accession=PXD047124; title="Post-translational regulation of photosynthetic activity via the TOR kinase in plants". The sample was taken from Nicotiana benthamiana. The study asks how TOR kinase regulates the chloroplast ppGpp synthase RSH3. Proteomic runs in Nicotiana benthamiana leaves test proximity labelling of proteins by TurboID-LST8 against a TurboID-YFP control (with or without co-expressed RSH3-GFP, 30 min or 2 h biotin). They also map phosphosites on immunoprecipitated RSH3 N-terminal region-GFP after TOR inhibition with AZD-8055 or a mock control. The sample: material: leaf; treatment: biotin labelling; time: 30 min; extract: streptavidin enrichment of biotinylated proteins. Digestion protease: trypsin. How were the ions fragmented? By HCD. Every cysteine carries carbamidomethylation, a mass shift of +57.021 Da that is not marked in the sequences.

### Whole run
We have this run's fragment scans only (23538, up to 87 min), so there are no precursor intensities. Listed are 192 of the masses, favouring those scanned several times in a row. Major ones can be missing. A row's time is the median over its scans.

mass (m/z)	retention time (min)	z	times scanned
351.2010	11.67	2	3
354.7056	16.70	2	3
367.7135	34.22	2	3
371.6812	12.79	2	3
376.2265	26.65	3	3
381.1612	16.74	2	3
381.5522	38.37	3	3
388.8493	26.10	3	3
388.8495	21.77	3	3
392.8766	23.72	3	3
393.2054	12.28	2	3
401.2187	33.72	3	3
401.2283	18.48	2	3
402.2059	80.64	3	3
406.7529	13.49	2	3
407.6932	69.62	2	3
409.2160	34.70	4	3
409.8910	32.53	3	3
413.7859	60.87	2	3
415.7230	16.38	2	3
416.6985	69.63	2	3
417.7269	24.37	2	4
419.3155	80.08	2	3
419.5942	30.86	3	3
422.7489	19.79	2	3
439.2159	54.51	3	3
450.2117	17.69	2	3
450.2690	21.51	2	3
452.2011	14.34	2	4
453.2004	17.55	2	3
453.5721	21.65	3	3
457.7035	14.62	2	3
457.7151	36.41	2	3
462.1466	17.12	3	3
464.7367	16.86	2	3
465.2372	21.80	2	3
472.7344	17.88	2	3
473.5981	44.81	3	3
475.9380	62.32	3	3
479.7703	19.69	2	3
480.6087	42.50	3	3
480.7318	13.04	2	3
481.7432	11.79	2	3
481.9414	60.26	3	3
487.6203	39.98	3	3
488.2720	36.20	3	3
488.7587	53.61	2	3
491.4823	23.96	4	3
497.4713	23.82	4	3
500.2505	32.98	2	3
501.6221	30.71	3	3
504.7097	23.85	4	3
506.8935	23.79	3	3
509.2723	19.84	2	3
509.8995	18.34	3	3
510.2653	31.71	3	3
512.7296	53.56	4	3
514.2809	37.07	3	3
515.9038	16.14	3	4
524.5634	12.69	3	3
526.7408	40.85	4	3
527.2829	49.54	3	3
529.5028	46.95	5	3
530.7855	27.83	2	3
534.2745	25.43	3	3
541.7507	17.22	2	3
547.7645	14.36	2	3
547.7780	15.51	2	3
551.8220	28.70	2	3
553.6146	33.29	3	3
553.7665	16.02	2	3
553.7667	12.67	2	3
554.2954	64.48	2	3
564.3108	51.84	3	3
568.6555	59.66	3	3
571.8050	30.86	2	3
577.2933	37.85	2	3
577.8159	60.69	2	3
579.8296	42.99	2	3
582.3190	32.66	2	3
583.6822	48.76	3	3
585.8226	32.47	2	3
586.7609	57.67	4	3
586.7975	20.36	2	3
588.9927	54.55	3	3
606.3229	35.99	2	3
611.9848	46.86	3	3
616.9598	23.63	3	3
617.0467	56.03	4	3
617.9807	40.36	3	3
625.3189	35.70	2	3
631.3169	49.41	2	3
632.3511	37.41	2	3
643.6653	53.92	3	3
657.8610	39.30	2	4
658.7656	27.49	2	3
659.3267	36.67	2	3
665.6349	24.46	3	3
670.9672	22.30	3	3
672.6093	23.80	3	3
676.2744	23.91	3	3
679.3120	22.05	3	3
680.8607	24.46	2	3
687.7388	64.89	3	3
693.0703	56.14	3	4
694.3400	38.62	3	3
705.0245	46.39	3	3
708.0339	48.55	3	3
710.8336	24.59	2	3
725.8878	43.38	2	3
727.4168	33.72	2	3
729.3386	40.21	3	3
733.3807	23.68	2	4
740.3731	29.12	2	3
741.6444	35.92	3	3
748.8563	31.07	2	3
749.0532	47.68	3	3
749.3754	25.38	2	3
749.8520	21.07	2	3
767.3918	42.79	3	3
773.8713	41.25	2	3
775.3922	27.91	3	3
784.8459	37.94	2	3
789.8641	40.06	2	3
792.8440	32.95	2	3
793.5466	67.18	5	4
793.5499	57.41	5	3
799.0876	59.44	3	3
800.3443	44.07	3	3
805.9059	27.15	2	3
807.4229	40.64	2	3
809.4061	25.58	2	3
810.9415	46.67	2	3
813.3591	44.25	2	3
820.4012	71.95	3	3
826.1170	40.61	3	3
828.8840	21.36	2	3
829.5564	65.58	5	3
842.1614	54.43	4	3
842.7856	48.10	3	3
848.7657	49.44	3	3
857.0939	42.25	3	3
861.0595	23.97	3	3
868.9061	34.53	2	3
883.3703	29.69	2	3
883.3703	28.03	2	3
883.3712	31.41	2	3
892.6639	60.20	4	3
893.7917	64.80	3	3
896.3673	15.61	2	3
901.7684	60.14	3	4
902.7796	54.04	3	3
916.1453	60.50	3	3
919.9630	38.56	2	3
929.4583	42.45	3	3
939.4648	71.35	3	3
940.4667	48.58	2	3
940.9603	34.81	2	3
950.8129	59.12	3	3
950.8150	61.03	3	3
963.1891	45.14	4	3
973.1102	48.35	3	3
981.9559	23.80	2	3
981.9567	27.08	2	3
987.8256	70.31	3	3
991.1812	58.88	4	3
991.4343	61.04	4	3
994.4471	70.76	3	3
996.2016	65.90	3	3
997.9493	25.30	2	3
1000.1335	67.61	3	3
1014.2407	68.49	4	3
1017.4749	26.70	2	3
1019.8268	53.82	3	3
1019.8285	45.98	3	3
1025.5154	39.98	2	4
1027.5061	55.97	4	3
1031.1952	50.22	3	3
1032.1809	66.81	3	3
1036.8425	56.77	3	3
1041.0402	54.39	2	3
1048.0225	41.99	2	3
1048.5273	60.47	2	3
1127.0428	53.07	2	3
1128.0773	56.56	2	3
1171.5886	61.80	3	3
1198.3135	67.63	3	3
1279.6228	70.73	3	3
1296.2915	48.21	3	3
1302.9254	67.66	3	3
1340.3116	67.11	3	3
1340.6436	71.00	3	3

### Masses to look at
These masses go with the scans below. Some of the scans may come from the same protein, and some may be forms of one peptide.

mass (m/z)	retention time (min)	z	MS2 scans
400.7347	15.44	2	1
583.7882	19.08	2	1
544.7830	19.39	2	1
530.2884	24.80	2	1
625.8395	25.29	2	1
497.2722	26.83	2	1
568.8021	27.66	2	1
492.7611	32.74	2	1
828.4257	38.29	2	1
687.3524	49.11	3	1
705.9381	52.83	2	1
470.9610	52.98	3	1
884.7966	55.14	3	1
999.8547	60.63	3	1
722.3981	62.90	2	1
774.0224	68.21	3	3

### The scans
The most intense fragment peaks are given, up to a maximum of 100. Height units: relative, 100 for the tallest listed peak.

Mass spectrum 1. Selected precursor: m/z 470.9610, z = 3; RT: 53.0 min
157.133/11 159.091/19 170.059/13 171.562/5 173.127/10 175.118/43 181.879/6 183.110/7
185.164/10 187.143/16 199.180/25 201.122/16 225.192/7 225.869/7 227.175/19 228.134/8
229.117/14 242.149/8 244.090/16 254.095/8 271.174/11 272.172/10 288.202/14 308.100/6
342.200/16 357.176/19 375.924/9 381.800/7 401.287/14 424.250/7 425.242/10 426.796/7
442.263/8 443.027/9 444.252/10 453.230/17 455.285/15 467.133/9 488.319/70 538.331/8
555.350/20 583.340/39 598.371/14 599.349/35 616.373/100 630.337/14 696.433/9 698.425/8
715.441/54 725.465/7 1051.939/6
Fragment ions: [(173.127, "int(SL-CO)"), (175.118, "y1"), (183.110, "int(SL-H2O)"), (199.180, "a2"), (201.122, "int(SL)"), (227.175, "b2"), (228.134, "int(VQ)"), (229.117, "int(DL)"), (242.149, "int(LQ)"), (244.090, "int(QD)"), (271.174, "y2-NH3"), (288.202, "y2"), (342.200, "int(DLI)"), (357.176, "int(LQD)"), (401.287, "y3"), (442.263, "int(QSLL)"), (453.230, "b4-NH3"), (488.319, "y4"), (555.350, "a5"), (583.340, "b5"), (598.371, "y5-H2O"), (599.349, "y5-NH3"), (616.373, "y5"), (696.433, "b6"), (698.425, "y6-NH3"), (715.441, "y6")]
Ranked matches:
  LLQDLIVQSLLR [very strong]
Protein: a variant or close relative of V-type proton ATPase subunit E-like (LOC104223122, A0A1U7WEY3, Nicotiana sylvestris)

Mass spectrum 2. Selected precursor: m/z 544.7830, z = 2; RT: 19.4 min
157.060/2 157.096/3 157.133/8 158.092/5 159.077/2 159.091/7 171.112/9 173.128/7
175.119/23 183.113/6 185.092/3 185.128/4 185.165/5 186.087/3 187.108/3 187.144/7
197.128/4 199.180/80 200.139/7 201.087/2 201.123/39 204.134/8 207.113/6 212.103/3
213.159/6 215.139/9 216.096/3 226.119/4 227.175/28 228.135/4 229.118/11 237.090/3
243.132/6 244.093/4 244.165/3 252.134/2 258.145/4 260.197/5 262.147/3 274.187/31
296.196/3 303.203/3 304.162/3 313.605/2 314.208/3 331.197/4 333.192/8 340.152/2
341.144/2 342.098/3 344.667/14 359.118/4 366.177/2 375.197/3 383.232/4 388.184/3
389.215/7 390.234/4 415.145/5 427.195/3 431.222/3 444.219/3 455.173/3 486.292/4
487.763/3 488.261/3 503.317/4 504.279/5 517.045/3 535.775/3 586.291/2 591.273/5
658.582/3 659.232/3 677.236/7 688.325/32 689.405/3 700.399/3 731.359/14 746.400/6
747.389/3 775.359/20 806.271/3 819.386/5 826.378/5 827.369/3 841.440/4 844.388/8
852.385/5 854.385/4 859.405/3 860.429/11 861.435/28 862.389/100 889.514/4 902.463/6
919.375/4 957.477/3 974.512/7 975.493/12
Fragment ions: [(157.096, "int(SP-CO)"), (158.092, "y1-NH3"), (173.128, "int(LS-CO)"), (175.119, "y1"), (183.113, "int(LS-H2O)"), (185.092, "int(SP)"), (199.180, "a2"), (201.123, "int(LS)"), (227.175, "b2"), (274.187, "y2"), (296.196, "b3-H2O"), (314.208, "b3"), (344.667, "y6^2+"), (383.232, "b4-H2O"), (388.184, "y7^2+"), (389.215, "y3"), (415.145, "int(PSDD)"), (535.775, "p-H2O^2+"), (591.273, "y5"), (688.325, "y6"), (775.359, "y7"), (844.388, "y8-H2O"), (862.389, "y8")]
Ranked matches:
  LLSSPSDDVR [very strong]
Protein: Importin subunit alpha (LOC104236794, A0A1U7XRK2, Nicotiana sylvestris)

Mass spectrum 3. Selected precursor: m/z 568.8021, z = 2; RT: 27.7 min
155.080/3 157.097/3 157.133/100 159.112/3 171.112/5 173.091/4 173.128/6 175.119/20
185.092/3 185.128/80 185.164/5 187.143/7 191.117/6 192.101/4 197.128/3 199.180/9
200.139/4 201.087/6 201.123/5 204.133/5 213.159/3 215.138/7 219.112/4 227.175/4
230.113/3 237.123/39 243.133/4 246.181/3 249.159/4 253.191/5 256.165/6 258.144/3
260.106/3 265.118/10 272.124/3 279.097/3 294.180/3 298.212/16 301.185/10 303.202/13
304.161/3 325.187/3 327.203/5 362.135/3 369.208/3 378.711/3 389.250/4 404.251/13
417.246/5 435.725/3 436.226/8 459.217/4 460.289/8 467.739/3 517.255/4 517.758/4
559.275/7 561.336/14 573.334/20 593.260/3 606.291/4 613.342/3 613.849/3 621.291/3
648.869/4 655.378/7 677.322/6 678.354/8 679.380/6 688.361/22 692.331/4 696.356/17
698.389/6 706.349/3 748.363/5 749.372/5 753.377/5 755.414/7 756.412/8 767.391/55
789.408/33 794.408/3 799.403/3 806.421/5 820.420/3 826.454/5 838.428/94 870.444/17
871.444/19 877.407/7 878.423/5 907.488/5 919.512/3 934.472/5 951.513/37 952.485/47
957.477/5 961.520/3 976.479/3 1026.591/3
Fragment ions: [(157.133, "a2"), (175.119, "y1"), (185.128, "b2"), (272.124, "int(DGV)"), (304.161, "y2"), (417.246, "y3"), (467.739, "y8-H2O^2+"), (573.334, "y5"), (621.291, "b6"), (688.361, "y6"), (789.408, "y7")]
Ranked matches:
  ALYTDGVLER [very strong]
Protein: Methylthioribose-1-phosphate isomerase (CIG2, Q948X8, Nicotiana tabacum)
Another precursor seems to contribute: ALIAAEYTGVK (2+), giving y2 246.181, b3 298.212, y3 303.202, y4 404.251, y6 696.356, y7 767.391, y8 838.428, y9 951.513

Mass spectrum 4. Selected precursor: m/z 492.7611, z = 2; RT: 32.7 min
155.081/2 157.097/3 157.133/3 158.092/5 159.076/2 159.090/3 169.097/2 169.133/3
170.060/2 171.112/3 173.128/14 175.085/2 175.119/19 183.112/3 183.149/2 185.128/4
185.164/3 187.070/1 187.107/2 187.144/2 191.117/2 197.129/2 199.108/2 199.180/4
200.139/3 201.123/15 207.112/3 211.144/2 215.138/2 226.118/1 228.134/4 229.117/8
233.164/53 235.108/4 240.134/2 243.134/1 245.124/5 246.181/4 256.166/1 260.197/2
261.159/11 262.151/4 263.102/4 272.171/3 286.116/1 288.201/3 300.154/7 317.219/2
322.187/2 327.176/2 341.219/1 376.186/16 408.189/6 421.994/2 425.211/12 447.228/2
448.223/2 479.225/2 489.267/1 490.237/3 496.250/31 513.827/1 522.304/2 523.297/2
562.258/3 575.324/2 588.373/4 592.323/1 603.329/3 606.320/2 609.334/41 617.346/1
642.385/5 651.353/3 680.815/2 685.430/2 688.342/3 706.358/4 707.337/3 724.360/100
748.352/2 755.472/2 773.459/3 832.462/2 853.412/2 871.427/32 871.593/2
Fragment ions: [(157.133, "int(LA-CO)"), (158.092, "y1-NH3"), (175.119, "y1"), (185.128, "int(LA)"), (201.123, "int(DL-CO)"), (207.112, "int(AY-CO)"), (229.117, "int(DL)"), (233.164, "a2"), (235.108, "int(AY)"), (245.124, "y2-NH3"), (261.159, "b2"), (262.151, "y2"), (263.102, "int(FD)"), (300.154, "int(DLA)"), (376.186, "b3"), (408.189, "y3-NH3"), (425.211, "y3"), (479.225, "y4-NH3"), (489.267, "b4"), (496.250, "y4"), (609.334, "y5"), (707.337, "y6-NH3"), (724.360, "y6"), (853.412, "y7-H2O"), (871.427, "y7")]
Ranked matches:
  LFDLAYSR [very strong]
Protein: Long chain acyl-CoA synthetase 9, chloroplastic-like (LOC107799429, A0A1S4AN21, Nicotiana tabacum)

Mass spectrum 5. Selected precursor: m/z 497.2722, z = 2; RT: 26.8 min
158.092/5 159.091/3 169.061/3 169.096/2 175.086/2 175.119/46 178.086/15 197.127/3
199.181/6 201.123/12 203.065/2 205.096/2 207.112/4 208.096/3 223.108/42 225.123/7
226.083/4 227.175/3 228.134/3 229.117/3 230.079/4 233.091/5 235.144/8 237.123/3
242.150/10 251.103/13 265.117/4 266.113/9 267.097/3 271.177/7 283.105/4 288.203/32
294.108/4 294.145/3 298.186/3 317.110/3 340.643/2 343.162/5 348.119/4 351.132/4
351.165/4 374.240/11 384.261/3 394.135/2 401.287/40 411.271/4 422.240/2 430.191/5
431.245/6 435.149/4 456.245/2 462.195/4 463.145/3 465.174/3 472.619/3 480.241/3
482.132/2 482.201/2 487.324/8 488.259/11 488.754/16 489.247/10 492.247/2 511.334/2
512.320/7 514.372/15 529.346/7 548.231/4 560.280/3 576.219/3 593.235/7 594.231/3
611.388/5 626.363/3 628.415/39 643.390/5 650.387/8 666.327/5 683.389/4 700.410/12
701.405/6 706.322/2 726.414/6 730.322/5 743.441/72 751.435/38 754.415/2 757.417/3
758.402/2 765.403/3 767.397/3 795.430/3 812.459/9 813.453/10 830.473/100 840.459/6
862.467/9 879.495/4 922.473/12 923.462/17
Fragment ions: [(158.092, "y1-NH3"), (175.119, "y1"), (199.181, "int(LI-CO)"), (203.065, "int(SD)"), (223.108, "a2"), (227.175, "int(LI)"), (228.134, "int(NL)"), (230.079, "int(DN)"), (233.091, "b2-H2O"), (251.103, "b2"), (271.177, "y2-NH3"), (288.203, "y2"), (317.110, "int(SDN)"), (343.162, "int(DNL)"), (348.119, "b3-H2O"), (384.261, "y3-NH3"), (401.287, "y3"), (430.191, "int(SDNL)"), (456.245, "int(DNLI)"), (463.145, "b4-NH3"), (488.754, "p-NH3^2+"), (514.372, "y4"), (611.388, "y5-NH3"), (628.415, "y5"), (726.414, "y6-NH3"), (743.441, "y6"), (812.459, "y7-H2O"), (813.453, "y7-NH3"), (830.473, "y7")]
Ranked matches:
  YSDNLILR [very strong]
Protein: Large ribosomal subunit protein uL2cz/uL2cy (rpl2-A, Q3C1N6, Nicotiana sylvestris)
Another precursor seems to contribute: LQTYLGGIK (2+), giving b2 242.150, y4 374.240, y5 487.324, y6 650.387, y7 751.435, y8 879.495

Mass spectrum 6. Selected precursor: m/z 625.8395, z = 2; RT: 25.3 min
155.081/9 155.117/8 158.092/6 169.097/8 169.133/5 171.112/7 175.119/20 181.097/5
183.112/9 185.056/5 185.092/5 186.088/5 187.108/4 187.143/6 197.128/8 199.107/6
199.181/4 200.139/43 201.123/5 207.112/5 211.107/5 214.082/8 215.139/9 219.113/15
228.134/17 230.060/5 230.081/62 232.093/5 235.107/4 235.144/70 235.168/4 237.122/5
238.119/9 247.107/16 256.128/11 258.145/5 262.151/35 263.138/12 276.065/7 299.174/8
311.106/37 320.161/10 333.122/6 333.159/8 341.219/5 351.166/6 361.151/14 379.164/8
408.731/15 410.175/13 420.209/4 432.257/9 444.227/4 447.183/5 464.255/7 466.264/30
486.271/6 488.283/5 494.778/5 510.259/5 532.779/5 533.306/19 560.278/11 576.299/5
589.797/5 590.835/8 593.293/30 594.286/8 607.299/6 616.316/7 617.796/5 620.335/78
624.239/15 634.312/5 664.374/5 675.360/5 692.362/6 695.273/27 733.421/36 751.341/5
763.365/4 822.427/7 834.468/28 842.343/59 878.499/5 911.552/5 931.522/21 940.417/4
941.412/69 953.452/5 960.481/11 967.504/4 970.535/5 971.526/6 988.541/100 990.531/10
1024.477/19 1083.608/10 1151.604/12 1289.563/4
Fragment ions: [(158.092, "y1-NH3"), (175.119, "y1"), (235.144, "a2"), (238.119, "int(GPT-H2O)"), (256.128, "int(GPT)"), (258.145, "int(AVS)"), (262.151, "y2"), (263.138, "b2"), (320.161, "b3"), (408.731, "y8-H2O^2+"), (432.257, "y4"), (466.264, "y9^2+"), (494.778, "y10^2+"), (533.306, "y5"), (620.335, "y6"), (733.421, "y7"), (834.468, "y8"), (931.522, "y9"), (970.535, "y10-H2O"), (971.526, "b10-H2O"), (988.541, "y10"), (1151.604, "y11")]
Ranked matches:
  VYGPTLSTAVSR [very strong]
Protein: glutathione transferase (LOC104249008, A0A1U7YNV6, Nicotiana sylvestris)
Another precursor seems to contribute: YM(+15.99)VFACSDSR (2+), giving b2 311.106, b3 410.175, y5 624.239, y6 695.273, y7 842.343, y8 941.412

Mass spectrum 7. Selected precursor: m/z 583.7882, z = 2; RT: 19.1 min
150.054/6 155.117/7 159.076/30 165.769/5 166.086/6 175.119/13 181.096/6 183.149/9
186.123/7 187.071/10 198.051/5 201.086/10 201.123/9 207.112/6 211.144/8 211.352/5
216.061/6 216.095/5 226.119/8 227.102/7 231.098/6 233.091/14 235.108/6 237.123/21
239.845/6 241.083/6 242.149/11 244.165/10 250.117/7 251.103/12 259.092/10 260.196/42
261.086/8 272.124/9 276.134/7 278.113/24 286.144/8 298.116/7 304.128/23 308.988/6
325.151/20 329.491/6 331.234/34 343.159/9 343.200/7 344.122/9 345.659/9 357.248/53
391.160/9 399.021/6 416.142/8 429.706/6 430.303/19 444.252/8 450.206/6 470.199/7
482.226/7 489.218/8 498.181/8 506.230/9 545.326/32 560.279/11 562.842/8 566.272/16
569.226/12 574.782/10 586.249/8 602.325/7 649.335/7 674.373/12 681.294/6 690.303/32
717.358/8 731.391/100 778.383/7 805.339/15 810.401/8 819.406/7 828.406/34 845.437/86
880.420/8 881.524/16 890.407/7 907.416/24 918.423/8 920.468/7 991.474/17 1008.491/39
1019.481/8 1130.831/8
Fragment ions: [(159.076, "b2"), (260.196, "y2"), (304.128, "b3-H2O"), (331.234, "y3"), (416.142, "int(NGED)"), (430.303, "y4"), (545.326, "y5"), (574.782, "p-H2O^2+"), (674.373, "y6"), (731.391, "y7"), (828.406, "y8-NH3"), (845.437, "y8"), (991.474, "y9-NH3"), (1008.491, "y9")]
Ranked matches:
  GTYNGEDVAIK [very strong]
Protein: non-specific serine/threonine protein kinase (LOC104245143, A0A1U7Y7C5, Nicotiana sylvestris)

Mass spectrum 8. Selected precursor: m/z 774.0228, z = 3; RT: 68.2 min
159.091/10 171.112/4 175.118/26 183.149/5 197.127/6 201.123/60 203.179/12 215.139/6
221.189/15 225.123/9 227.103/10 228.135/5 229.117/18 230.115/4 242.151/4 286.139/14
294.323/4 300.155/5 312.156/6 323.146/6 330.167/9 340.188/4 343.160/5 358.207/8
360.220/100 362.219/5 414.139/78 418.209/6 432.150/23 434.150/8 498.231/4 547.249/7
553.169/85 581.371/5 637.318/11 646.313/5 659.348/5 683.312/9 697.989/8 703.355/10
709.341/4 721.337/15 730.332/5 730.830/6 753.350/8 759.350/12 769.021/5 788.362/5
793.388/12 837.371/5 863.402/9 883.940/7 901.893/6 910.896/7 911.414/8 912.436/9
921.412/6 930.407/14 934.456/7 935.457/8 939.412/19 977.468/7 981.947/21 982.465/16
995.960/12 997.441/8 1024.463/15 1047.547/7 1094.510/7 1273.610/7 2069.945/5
Fragment ions: no assignments
Ranked matches: unassigned

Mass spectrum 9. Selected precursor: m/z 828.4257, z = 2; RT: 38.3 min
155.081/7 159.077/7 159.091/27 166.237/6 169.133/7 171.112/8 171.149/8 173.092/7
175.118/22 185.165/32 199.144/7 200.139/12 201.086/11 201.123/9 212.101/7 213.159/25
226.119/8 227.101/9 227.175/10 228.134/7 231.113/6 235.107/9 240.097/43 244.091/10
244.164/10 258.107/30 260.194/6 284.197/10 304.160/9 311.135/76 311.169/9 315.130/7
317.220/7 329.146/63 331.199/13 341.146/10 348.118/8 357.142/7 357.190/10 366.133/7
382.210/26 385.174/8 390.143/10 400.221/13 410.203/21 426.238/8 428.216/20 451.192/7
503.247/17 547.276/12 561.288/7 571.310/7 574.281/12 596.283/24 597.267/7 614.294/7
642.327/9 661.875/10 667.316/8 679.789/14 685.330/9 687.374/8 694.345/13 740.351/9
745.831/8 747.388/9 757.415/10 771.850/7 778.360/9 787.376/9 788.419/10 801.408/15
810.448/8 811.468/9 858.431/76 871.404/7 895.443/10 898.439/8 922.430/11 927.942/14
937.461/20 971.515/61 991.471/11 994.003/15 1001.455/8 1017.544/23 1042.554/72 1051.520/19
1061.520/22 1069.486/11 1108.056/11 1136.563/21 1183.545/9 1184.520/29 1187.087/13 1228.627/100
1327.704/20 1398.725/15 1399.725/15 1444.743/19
Fragment ions: [(159.091, "imm(W)"), (171.112, "int(AV)"), (200.139, "int(NI-CO)"), (228.134, "int(NI)"), (240.097, "b2-H2O"), (244.091, "int(AGD)"), (244.164, "y2"), (258.107, "b2"), (311.135, "b3-H2O"), (329.146, "b3"), (331.199, "y3"), (357.142, "int(GDSP)"), (357.190, "int(AVW)"), (400.221, "a4"), (410.203, "b4-H2O"), (428.216, "b4"), (503.247, "y5"), (574.281, "y6"), (596.283, "b5-H2O"), (597.267, "b5-NH3"), (614.294, "b5"), (667.316, "b6-H2O"), (685.330, "b6"), (687.374, "y7"), (801.408, "y8"), (858.431, "y9"), (971.515, "y10"), (1042.554, "y11"), (1136.563, "b11-NH3"), (1228.627, "y12"), (1327.704, "y13"), (1398.725, "y14"), (1399.725, "y14 isotope")]
Ranked matches:
  EQAVWALGNIAGDSPK [very strong]
Protein: Importin subunit alpha (LOC104236794, A0A1U7XRK2, Nicotiana sylvestris)

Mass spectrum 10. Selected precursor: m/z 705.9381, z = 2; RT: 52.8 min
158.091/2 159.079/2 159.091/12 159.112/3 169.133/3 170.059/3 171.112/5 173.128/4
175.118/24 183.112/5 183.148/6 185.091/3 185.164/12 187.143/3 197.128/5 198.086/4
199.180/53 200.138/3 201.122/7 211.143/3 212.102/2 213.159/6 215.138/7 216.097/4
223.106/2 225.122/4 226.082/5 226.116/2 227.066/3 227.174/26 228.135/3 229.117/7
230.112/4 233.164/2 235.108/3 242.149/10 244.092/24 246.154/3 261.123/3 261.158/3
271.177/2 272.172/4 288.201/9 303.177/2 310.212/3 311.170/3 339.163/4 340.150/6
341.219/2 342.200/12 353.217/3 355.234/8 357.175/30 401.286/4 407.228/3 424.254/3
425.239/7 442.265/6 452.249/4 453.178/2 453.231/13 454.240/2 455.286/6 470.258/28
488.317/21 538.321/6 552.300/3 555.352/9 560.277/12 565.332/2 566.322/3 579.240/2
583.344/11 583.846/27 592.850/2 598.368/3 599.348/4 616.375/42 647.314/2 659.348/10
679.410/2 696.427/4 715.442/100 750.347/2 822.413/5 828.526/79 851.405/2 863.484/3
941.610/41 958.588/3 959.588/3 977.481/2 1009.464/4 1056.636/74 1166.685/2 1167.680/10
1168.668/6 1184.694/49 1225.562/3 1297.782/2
The same neutral mass as scan 1, in a different charge state and at about the same time. Shared peaks include scan 1's b5, b6, y1, y2, y3, y4, y5 and y6.
Fragment ions: [(158.091, "y1-NH3"), (173.128, "int(SL-CO)"), (175.118, "y1"), (183.112, "int(SL-H2O)"), (185.164, "int(IV-CO)"), (198.086, "int(QS-H2O)"), (199.180, "a2"), (200.138, "int(VQ-CO)"), (201.122, "int(SL)"), (213.159, "int(IV)"), (216.097, "int(QS)"), (227.174, "b2"), (228.135, "int(VQ)"), (229.117, "int(DL)"), (242.149, "int(LQ)"), (244.092, "int(QD)"), (271.177, "y2-NH3"), (288.201, "y2"), (341.219, "int(IVQ)"), (342.200, "int(DLI)"), (355.234, "b3"), (357.175, "int(LQD)"), (401.286, "y3"), (442.265, "a4"), (452.249, "b4-H2O"), (453.231, "b4-NH3"), (470.258, "b4"), (488.317, "y4"), (555.352, "a5"), (565.332, "b5-H2O"), (583.344, "b5"), (583.846, "y10-H2O^2+"), (592.850, "y10^2+"), (598.368, "y5-H2O"), (599.348, "y5-NH3"), (616.375, "y5"), (696.427, "b6"), (715.442, "y6"), (828.526, "y7"), (941.610, "y8"), (1056.636, "y9"), (1166.685, "y10-H2O"), (1184.694, "y10"), (1297.782, "y11")]
Ranked matches:
  LLQDLIVQSLLR [very strong]
Protein: a variant or close relative of V-type proton ATPase subunit E-like (LOC104223122, A0A1U7WEY3, Nicotiana sylvestris)

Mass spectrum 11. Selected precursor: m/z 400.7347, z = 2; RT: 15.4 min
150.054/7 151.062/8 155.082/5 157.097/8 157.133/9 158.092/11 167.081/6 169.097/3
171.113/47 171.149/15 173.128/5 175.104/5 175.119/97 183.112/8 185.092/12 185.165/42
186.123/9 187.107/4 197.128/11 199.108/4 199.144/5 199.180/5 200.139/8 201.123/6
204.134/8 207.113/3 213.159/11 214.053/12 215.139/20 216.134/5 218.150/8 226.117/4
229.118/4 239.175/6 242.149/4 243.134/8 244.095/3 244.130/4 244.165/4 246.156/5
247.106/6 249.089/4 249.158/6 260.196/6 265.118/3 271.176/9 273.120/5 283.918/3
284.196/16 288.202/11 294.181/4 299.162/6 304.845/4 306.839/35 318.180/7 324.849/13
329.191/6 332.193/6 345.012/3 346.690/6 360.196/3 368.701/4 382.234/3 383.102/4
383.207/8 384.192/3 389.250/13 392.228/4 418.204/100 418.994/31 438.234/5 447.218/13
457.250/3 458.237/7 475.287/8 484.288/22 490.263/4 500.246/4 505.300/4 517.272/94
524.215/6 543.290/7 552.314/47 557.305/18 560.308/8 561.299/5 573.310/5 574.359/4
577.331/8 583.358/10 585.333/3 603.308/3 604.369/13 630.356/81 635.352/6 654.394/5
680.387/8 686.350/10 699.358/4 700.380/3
Fragment ions: [(158.092, "y1-NH3"), (171.113, "b2"), (175.119, "y1"), (244.095, "int(GAD)"), (273.120, "y2-NH3"), (284.196, "b3"), (418.204, "y4"), (500.246, "y5-NH3"), (517.272, "y5"), (630.356, "y6")]
Ranked matches:
  AVIVGADR [strong]
Protein: Methylthioribose-1-phosphate isomerase (CIG2, Q948X8, Nicotiana tabacum)

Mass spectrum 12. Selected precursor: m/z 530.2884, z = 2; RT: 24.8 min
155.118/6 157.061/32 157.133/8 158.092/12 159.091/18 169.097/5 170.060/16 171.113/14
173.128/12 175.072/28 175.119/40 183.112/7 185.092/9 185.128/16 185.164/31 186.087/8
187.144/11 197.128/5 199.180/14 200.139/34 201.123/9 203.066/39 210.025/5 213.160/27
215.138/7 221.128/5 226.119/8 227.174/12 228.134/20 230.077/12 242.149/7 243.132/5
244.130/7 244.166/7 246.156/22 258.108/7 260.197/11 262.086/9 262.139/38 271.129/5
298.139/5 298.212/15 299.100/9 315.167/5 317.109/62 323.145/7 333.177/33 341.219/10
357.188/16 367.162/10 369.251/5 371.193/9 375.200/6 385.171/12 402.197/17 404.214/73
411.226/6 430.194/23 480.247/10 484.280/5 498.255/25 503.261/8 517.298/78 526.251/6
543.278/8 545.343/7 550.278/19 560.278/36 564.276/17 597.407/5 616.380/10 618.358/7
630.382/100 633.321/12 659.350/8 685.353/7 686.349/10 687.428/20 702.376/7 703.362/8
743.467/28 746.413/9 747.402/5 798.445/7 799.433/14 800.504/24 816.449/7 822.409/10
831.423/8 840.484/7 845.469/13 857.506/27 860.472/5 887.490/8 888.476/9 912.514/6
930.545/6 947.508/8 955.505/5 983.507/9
Fragment ions: [(175.072, "a2"), (203.066, "b2"), (244.130, "y2-H2O"), (258.108, "int(AAD)"), (262.139, "y2"), (298.212, "int(LIA)"), (299.100, "b3-H2O"), (315.167, "y3-H2O"), (317.109, "b3"), (333.177, "y3"), (341.219, "int(NLL)"), (369.251, "int(LIAA)"), (371.193, "int(IAAD)"), (402.197, "a4"), (404.214, "y4"), (430.194, "b4"), (517.298, "y5"), (526.251, "b5-NH3"), (543.278, "b5"), (630.382, "y6"), (743.467, "y7"), (840.484, "y8-NH3"), (857.506, "y8"), (955.505, "y9-NH3")]
Ranked matches:
  SDNLLIAADK [very strong]
Protein: non-specific serine/threonine protein kinase (LOC104245143, A0A1U7Y7C5, Nicotiana sylvestris)

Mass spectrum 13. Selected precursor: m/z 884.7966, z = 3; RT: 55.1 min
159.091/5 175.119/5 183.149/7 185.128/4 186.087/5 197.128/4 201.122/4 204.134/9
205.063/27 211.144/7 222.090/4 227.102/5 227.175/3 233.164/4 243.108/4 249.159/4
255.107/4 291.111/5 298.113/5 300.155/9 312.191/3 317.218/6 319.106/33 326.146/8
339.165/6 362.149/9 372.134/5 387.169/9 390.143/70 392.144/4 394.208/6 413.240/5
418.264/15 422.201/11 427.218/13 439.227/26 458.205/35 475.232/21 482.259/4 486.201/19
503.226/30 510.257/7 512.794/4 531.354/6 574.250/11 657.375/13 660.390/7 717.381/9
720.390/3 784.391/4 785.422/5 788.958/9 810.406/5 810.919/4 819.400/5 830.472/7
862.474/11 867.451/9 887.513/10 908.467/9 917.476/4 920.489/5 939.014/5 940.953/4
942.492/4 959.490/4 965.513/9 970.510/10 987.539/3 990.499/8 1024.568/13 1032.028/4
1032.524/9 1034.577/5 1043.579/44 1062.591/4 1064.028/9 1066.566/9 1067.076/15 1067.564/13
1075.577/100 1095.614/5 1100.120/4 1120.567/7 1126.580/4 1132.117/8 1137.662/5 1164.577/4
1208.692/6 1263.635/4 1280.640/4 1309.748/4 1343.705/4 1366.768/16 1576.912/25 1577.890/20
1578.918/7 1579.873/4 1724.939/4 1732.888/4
Fragment ions: [(183.149, "int(LP-CO)"), (185.128, "int(AL)"), (186.087, "int(NA)"), (201.122, "y4-NH3^2+"), (204.134, "y2"), (205.063, "b2"), (211.144, "int(LP)"), (243.108, "int(GNA)"), (255.107, "b3-CH4SO"), (291.111, "a3"), (312.191, "int(PLT)"), (317.218, "y3"), (319.106, "b3"), (326.146, "b4-CH4SO"), (362.149, "a4"), (372.134, "b4-H2O"), (390.143, "b4"), (418.264, "y4"), (427.218, "int(PLTD)"), (439.227, "b5-CH4SO"), (475.232, "a5"), (486.201, "b5-NH3"), (503.226, "b5"), (512.794, "y9^2+"), (531.354, "y5"), (574.250, "int(PLTDM(+15.99))"), (660.390, "y6"), (788.958, "y15^2+"), (830.472, "y16-CH4SO^2+"), (862.474, "y16^2+"), (887.513, "y8"), (970.510, "y18^2+"), (1024.568, "y9"), (1043.579, "y20-CH4SO^2+"), (1066.566, "y20-H2O^2+"), (1067.076, "y20-NH3^2+"), (1075.577, "y20^2+"), (1100.120, "y21-CH4SO^2+"), (1132.117, "y21^2+"), (1137.662, "y10"), (1208.692, "y11"), (1309.748, "y12"), (1366.768, "y13"), (1576.912, "y15")]
Ranked matches:
  M(+15.99)GNALPLTDM(+15.99)PLGTAIHNIEITLGK [very strong]
Protein: Large ribosomal subunit protein uL2cz/uL2cy (rpl2-A, Q3C1N6, Nicotiana sylvestris)

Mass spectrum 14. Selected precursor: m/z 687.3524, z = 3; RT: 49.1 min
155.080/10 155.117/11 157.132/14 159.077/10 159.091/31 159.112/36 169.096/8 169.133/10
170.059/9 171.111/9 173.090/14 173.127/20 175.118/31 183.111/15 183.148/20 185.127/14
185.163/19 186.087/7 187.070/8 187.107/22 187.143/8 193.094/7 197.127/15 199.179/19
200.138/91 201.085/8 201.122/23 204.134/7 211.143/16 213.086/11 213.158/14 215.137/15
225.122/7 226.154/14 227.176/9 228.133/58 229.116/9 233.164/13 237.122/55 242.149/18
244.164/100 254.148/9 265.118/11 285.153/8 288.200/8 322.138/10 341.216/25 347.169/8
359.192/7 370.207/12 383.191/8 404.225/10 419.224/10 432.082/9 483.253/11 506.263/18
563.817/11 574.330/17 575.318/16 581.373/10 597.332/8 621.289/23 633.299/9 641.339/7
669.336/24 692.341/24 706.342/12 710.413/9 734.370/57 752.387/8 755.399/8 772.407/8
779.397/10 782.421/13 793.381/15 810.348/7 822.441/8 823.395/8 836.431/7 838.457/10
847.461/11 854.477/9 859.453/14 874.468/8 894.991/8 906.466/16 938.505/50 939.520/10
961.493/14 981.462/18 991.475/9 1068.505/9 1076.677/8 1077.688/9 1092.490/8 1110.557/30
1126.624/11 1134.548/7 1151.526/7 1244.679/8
Fragment ions: [(200.138, "a2"), (226.154, "y2-H2O"), (228.133, "b2"), (244.164, "y2"), (341.216, "b3"), (359.192, "y3"), (370.207, "int(LQQ)"), (506.263, "y4"), (597.332, "b5"), (621.289, "y5"), (710.413, "b6"), (734.370, "y6"), (847.461, "y7"), (961.493, "y8")]
Ranked matches:
  NILQQLQNM(+15.99)NIIDFDPK [very strong]
Protein: 40S ribosomal protein S19-3-like (LOC104246034, A0A1U7YDP2, Nicotiana sylvestris)

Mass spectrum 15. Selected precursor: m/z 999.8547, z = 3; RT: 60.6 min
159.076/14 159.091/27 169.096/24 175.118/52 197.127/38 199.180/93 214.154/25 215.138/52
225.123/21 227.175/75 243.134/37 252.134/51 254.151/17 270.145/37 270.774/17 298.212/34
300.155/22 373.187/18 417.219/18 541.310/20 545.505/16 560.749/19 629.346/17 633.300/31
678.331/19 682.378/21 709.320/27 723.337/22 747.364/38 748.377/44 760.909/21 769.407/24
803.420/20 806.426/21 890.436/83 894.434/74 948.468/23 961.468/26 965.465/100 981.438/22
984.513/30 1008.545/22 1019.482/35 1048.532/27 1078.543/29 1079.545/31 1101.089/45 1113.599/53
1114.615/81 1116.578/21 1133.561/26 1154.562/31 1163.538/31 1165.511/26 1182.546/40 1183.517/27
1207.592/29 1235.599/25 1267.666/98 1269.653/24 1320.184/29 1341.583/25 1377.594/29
Fragment ions: [(175.118, "y1"), (197.127, "b2-H2O"), (215.138, "b2"), (252.134, "int(PAT-H2O)"), (270.145, "int(PAT)"), (298.212, "int(LIA)"), (300.155, "int(IAD)"), (417.219, "y4"), (748.377, "y7"), (890.436, "y9"), (1048.532, "y11"), (1116.578, "b22-NH3^2+"), (1163.538, "y12"), (1267.666, "b11")]
Ranked matches:
  LTAFELVHENIPATLIADSAAAALM(+15.99)NAGR isolated at M+1 [strong]
Protein: Methylthioribose-1-phosphate isomerase (CIG2, Q948X8, Nicotiana tabacum)

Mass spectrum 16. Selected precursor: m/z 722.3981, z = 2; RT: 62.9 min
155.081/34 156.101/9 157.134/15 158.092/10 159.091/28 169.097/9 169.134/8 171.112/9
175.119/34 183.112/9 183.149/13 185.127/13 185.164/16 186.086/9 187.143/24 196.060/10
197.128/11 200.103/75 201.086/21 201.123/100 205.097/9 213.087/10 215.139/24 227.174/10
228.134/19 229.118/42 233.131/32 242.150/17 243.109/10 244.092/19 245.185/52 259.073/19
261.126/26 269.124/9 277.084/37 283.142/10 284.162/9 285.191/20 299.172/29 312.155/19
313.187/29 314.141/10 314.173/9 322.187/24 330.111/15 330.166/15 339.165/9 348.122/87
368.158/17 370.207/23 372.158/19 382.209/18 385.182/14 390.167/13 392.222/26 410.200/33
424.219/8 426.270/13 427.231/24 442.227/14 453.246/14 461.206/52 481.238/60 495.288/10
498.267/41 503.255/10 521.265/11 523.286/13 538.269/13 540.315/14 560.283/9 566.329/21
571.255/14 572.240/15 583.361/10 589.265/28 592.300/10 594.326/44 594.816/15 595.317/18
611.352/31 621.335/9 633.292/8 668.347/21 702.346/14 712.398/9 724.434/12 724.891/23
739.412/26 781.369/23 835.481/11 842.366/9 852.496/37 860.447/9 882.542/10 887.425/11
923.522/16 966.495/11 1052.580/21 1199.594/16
Fragment ions: [(200.103, "b3"), (227.174, "y2-H2O"), (245.185, "y2"), (285.191, "a4"), (299.172, "int(ALN)"), (313.187, "b4"), (314.173, "int(IAE)"), (330.111, "int(AEM(+15.99)-H2O)"), (348.122, "int(AEM(+15.99))"), (370.207, "int(AALN)"), (372.158, "int(EM(+15.99)L-H2O)"), (390.167, "int(EM(+15.99)L)"), (392.222, "y3"), (410.200, "b5-NH3"), (426.270, "int(AIQI)"), (427.231, "b5"), (442.227, "int(QIAE)"), (461.206, "int(IAEM(+15.99))"), (481.238, "b6-NH3"), (498.267, "b6"), (503.255, "y4-H2O"), (521.265, "y4"), (583.361, "a7"), (592.300, "y5"), (594.326, "b7-NH3"), (611.352, "b7"), (739.412, "b8"), (852.496, "b9"), (923.522, "b10"), (1052.580, "b11"), (1199.594, "b12")]
Ranked matches:
  GAALNAIQIAEM(+15.99)LL [very strong]
Protein: a variant or close relative of aspartate-semialdehyde dehydrogenase (LOC104230363, A0A1U7WVV9, Nicotiana sylvestris)

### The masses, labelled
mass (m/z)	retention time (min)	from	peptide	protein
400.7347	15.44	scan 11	AVIVGADR	CIG2
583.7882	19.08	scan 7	GTYNGEDVAIK	non-specific serine/threonine protein kinase (A0A1U7Y7C5)
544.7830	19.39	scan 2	LLSSPSDDVR	Importin subunit alpha (A0A1U7XRK2)
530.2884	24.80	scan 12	SDNLLIAADK	non-specific serine/threonine protein kinase (A0A1U7Y7C5)
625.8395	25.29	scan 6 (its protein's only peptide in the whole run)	VYGPTLSTAVSR	glutathione transferase (A0A1U7YNV6) (rests on one peptide)
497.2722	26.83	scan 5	YSDNLILR	rpl2-A
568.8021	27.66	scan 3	ALYTDGVLER	CIG2
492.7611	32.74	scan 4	LFDLAYSR	Long chain acyl-CoA synthetase 9, chloroplastic-like (A0A1S4AN21)
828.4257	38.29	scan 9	EQAVWALGNIAGDSPK	Importin subunit alpha (A0A1U7XRK2)
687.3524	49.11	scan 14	NILQQLQNM(+15.99)NIIDFDPK	40S ribosomal protein S19-3-like (A0A1U7YDP2)
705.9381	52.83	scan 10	LLQDLIVQSLLR	a variant or close relative of V-type proton ATPase subunit E-like (A0A1U7WEY3)
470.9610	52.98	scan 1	LLQDLIVQSLLR	a variant or close relative of V-type proton ATPase subunit E-like (A0A1U7WEY3)
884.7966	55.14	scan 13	M(+15.99)GNALPLTDM(+15.99)PLGTAIHNIEITLGK	rpl2-A
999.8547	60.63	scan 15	LTAFELVHENIPATLIADSAAAALM(+15.99)NAGR isolated at M+1	CIG2
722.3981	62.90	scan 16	GAALNAIQIAEM(+15.99)LL	a variant or close relative of aspartate-semialdehyde dehydrogenase (A0A1U7WVV9)
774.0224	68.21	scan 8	unlabelled	-

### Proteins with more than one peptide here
- Scans 2 and 9: 2 peptides of Importin subunit alpha (LOC104236794, A0A1U7XRK2, Nicotiana sylvestris). These scans cover residues 168-193 of its 532 residues.
- Scans 3, 11 and 15: 3 peptides of Methylthioribose-1-phosphate isomerase (CIG2, Q948X8, Nicotiana tabacum). These scans cover residues 194-203, 218-246 and 249-256 of its 374 residues.
- Scans 5 and 13: 2 peptides of Large ribosomal subunit protein uL2cz/uL2cy (rpl2-A, Q3C1N6, Nicotiana sylvestris). These scans cover residues 124-148 and 263-270 of its 274 residues.
- Scans 7 and 12: 2 peptides of non-specific serine/threonine protein kinase (LOC104245143, A0A1U7Y7C5, Nicotiana sylvestris). These scans cover residues 143-153 and 255-264 of its 406 residues.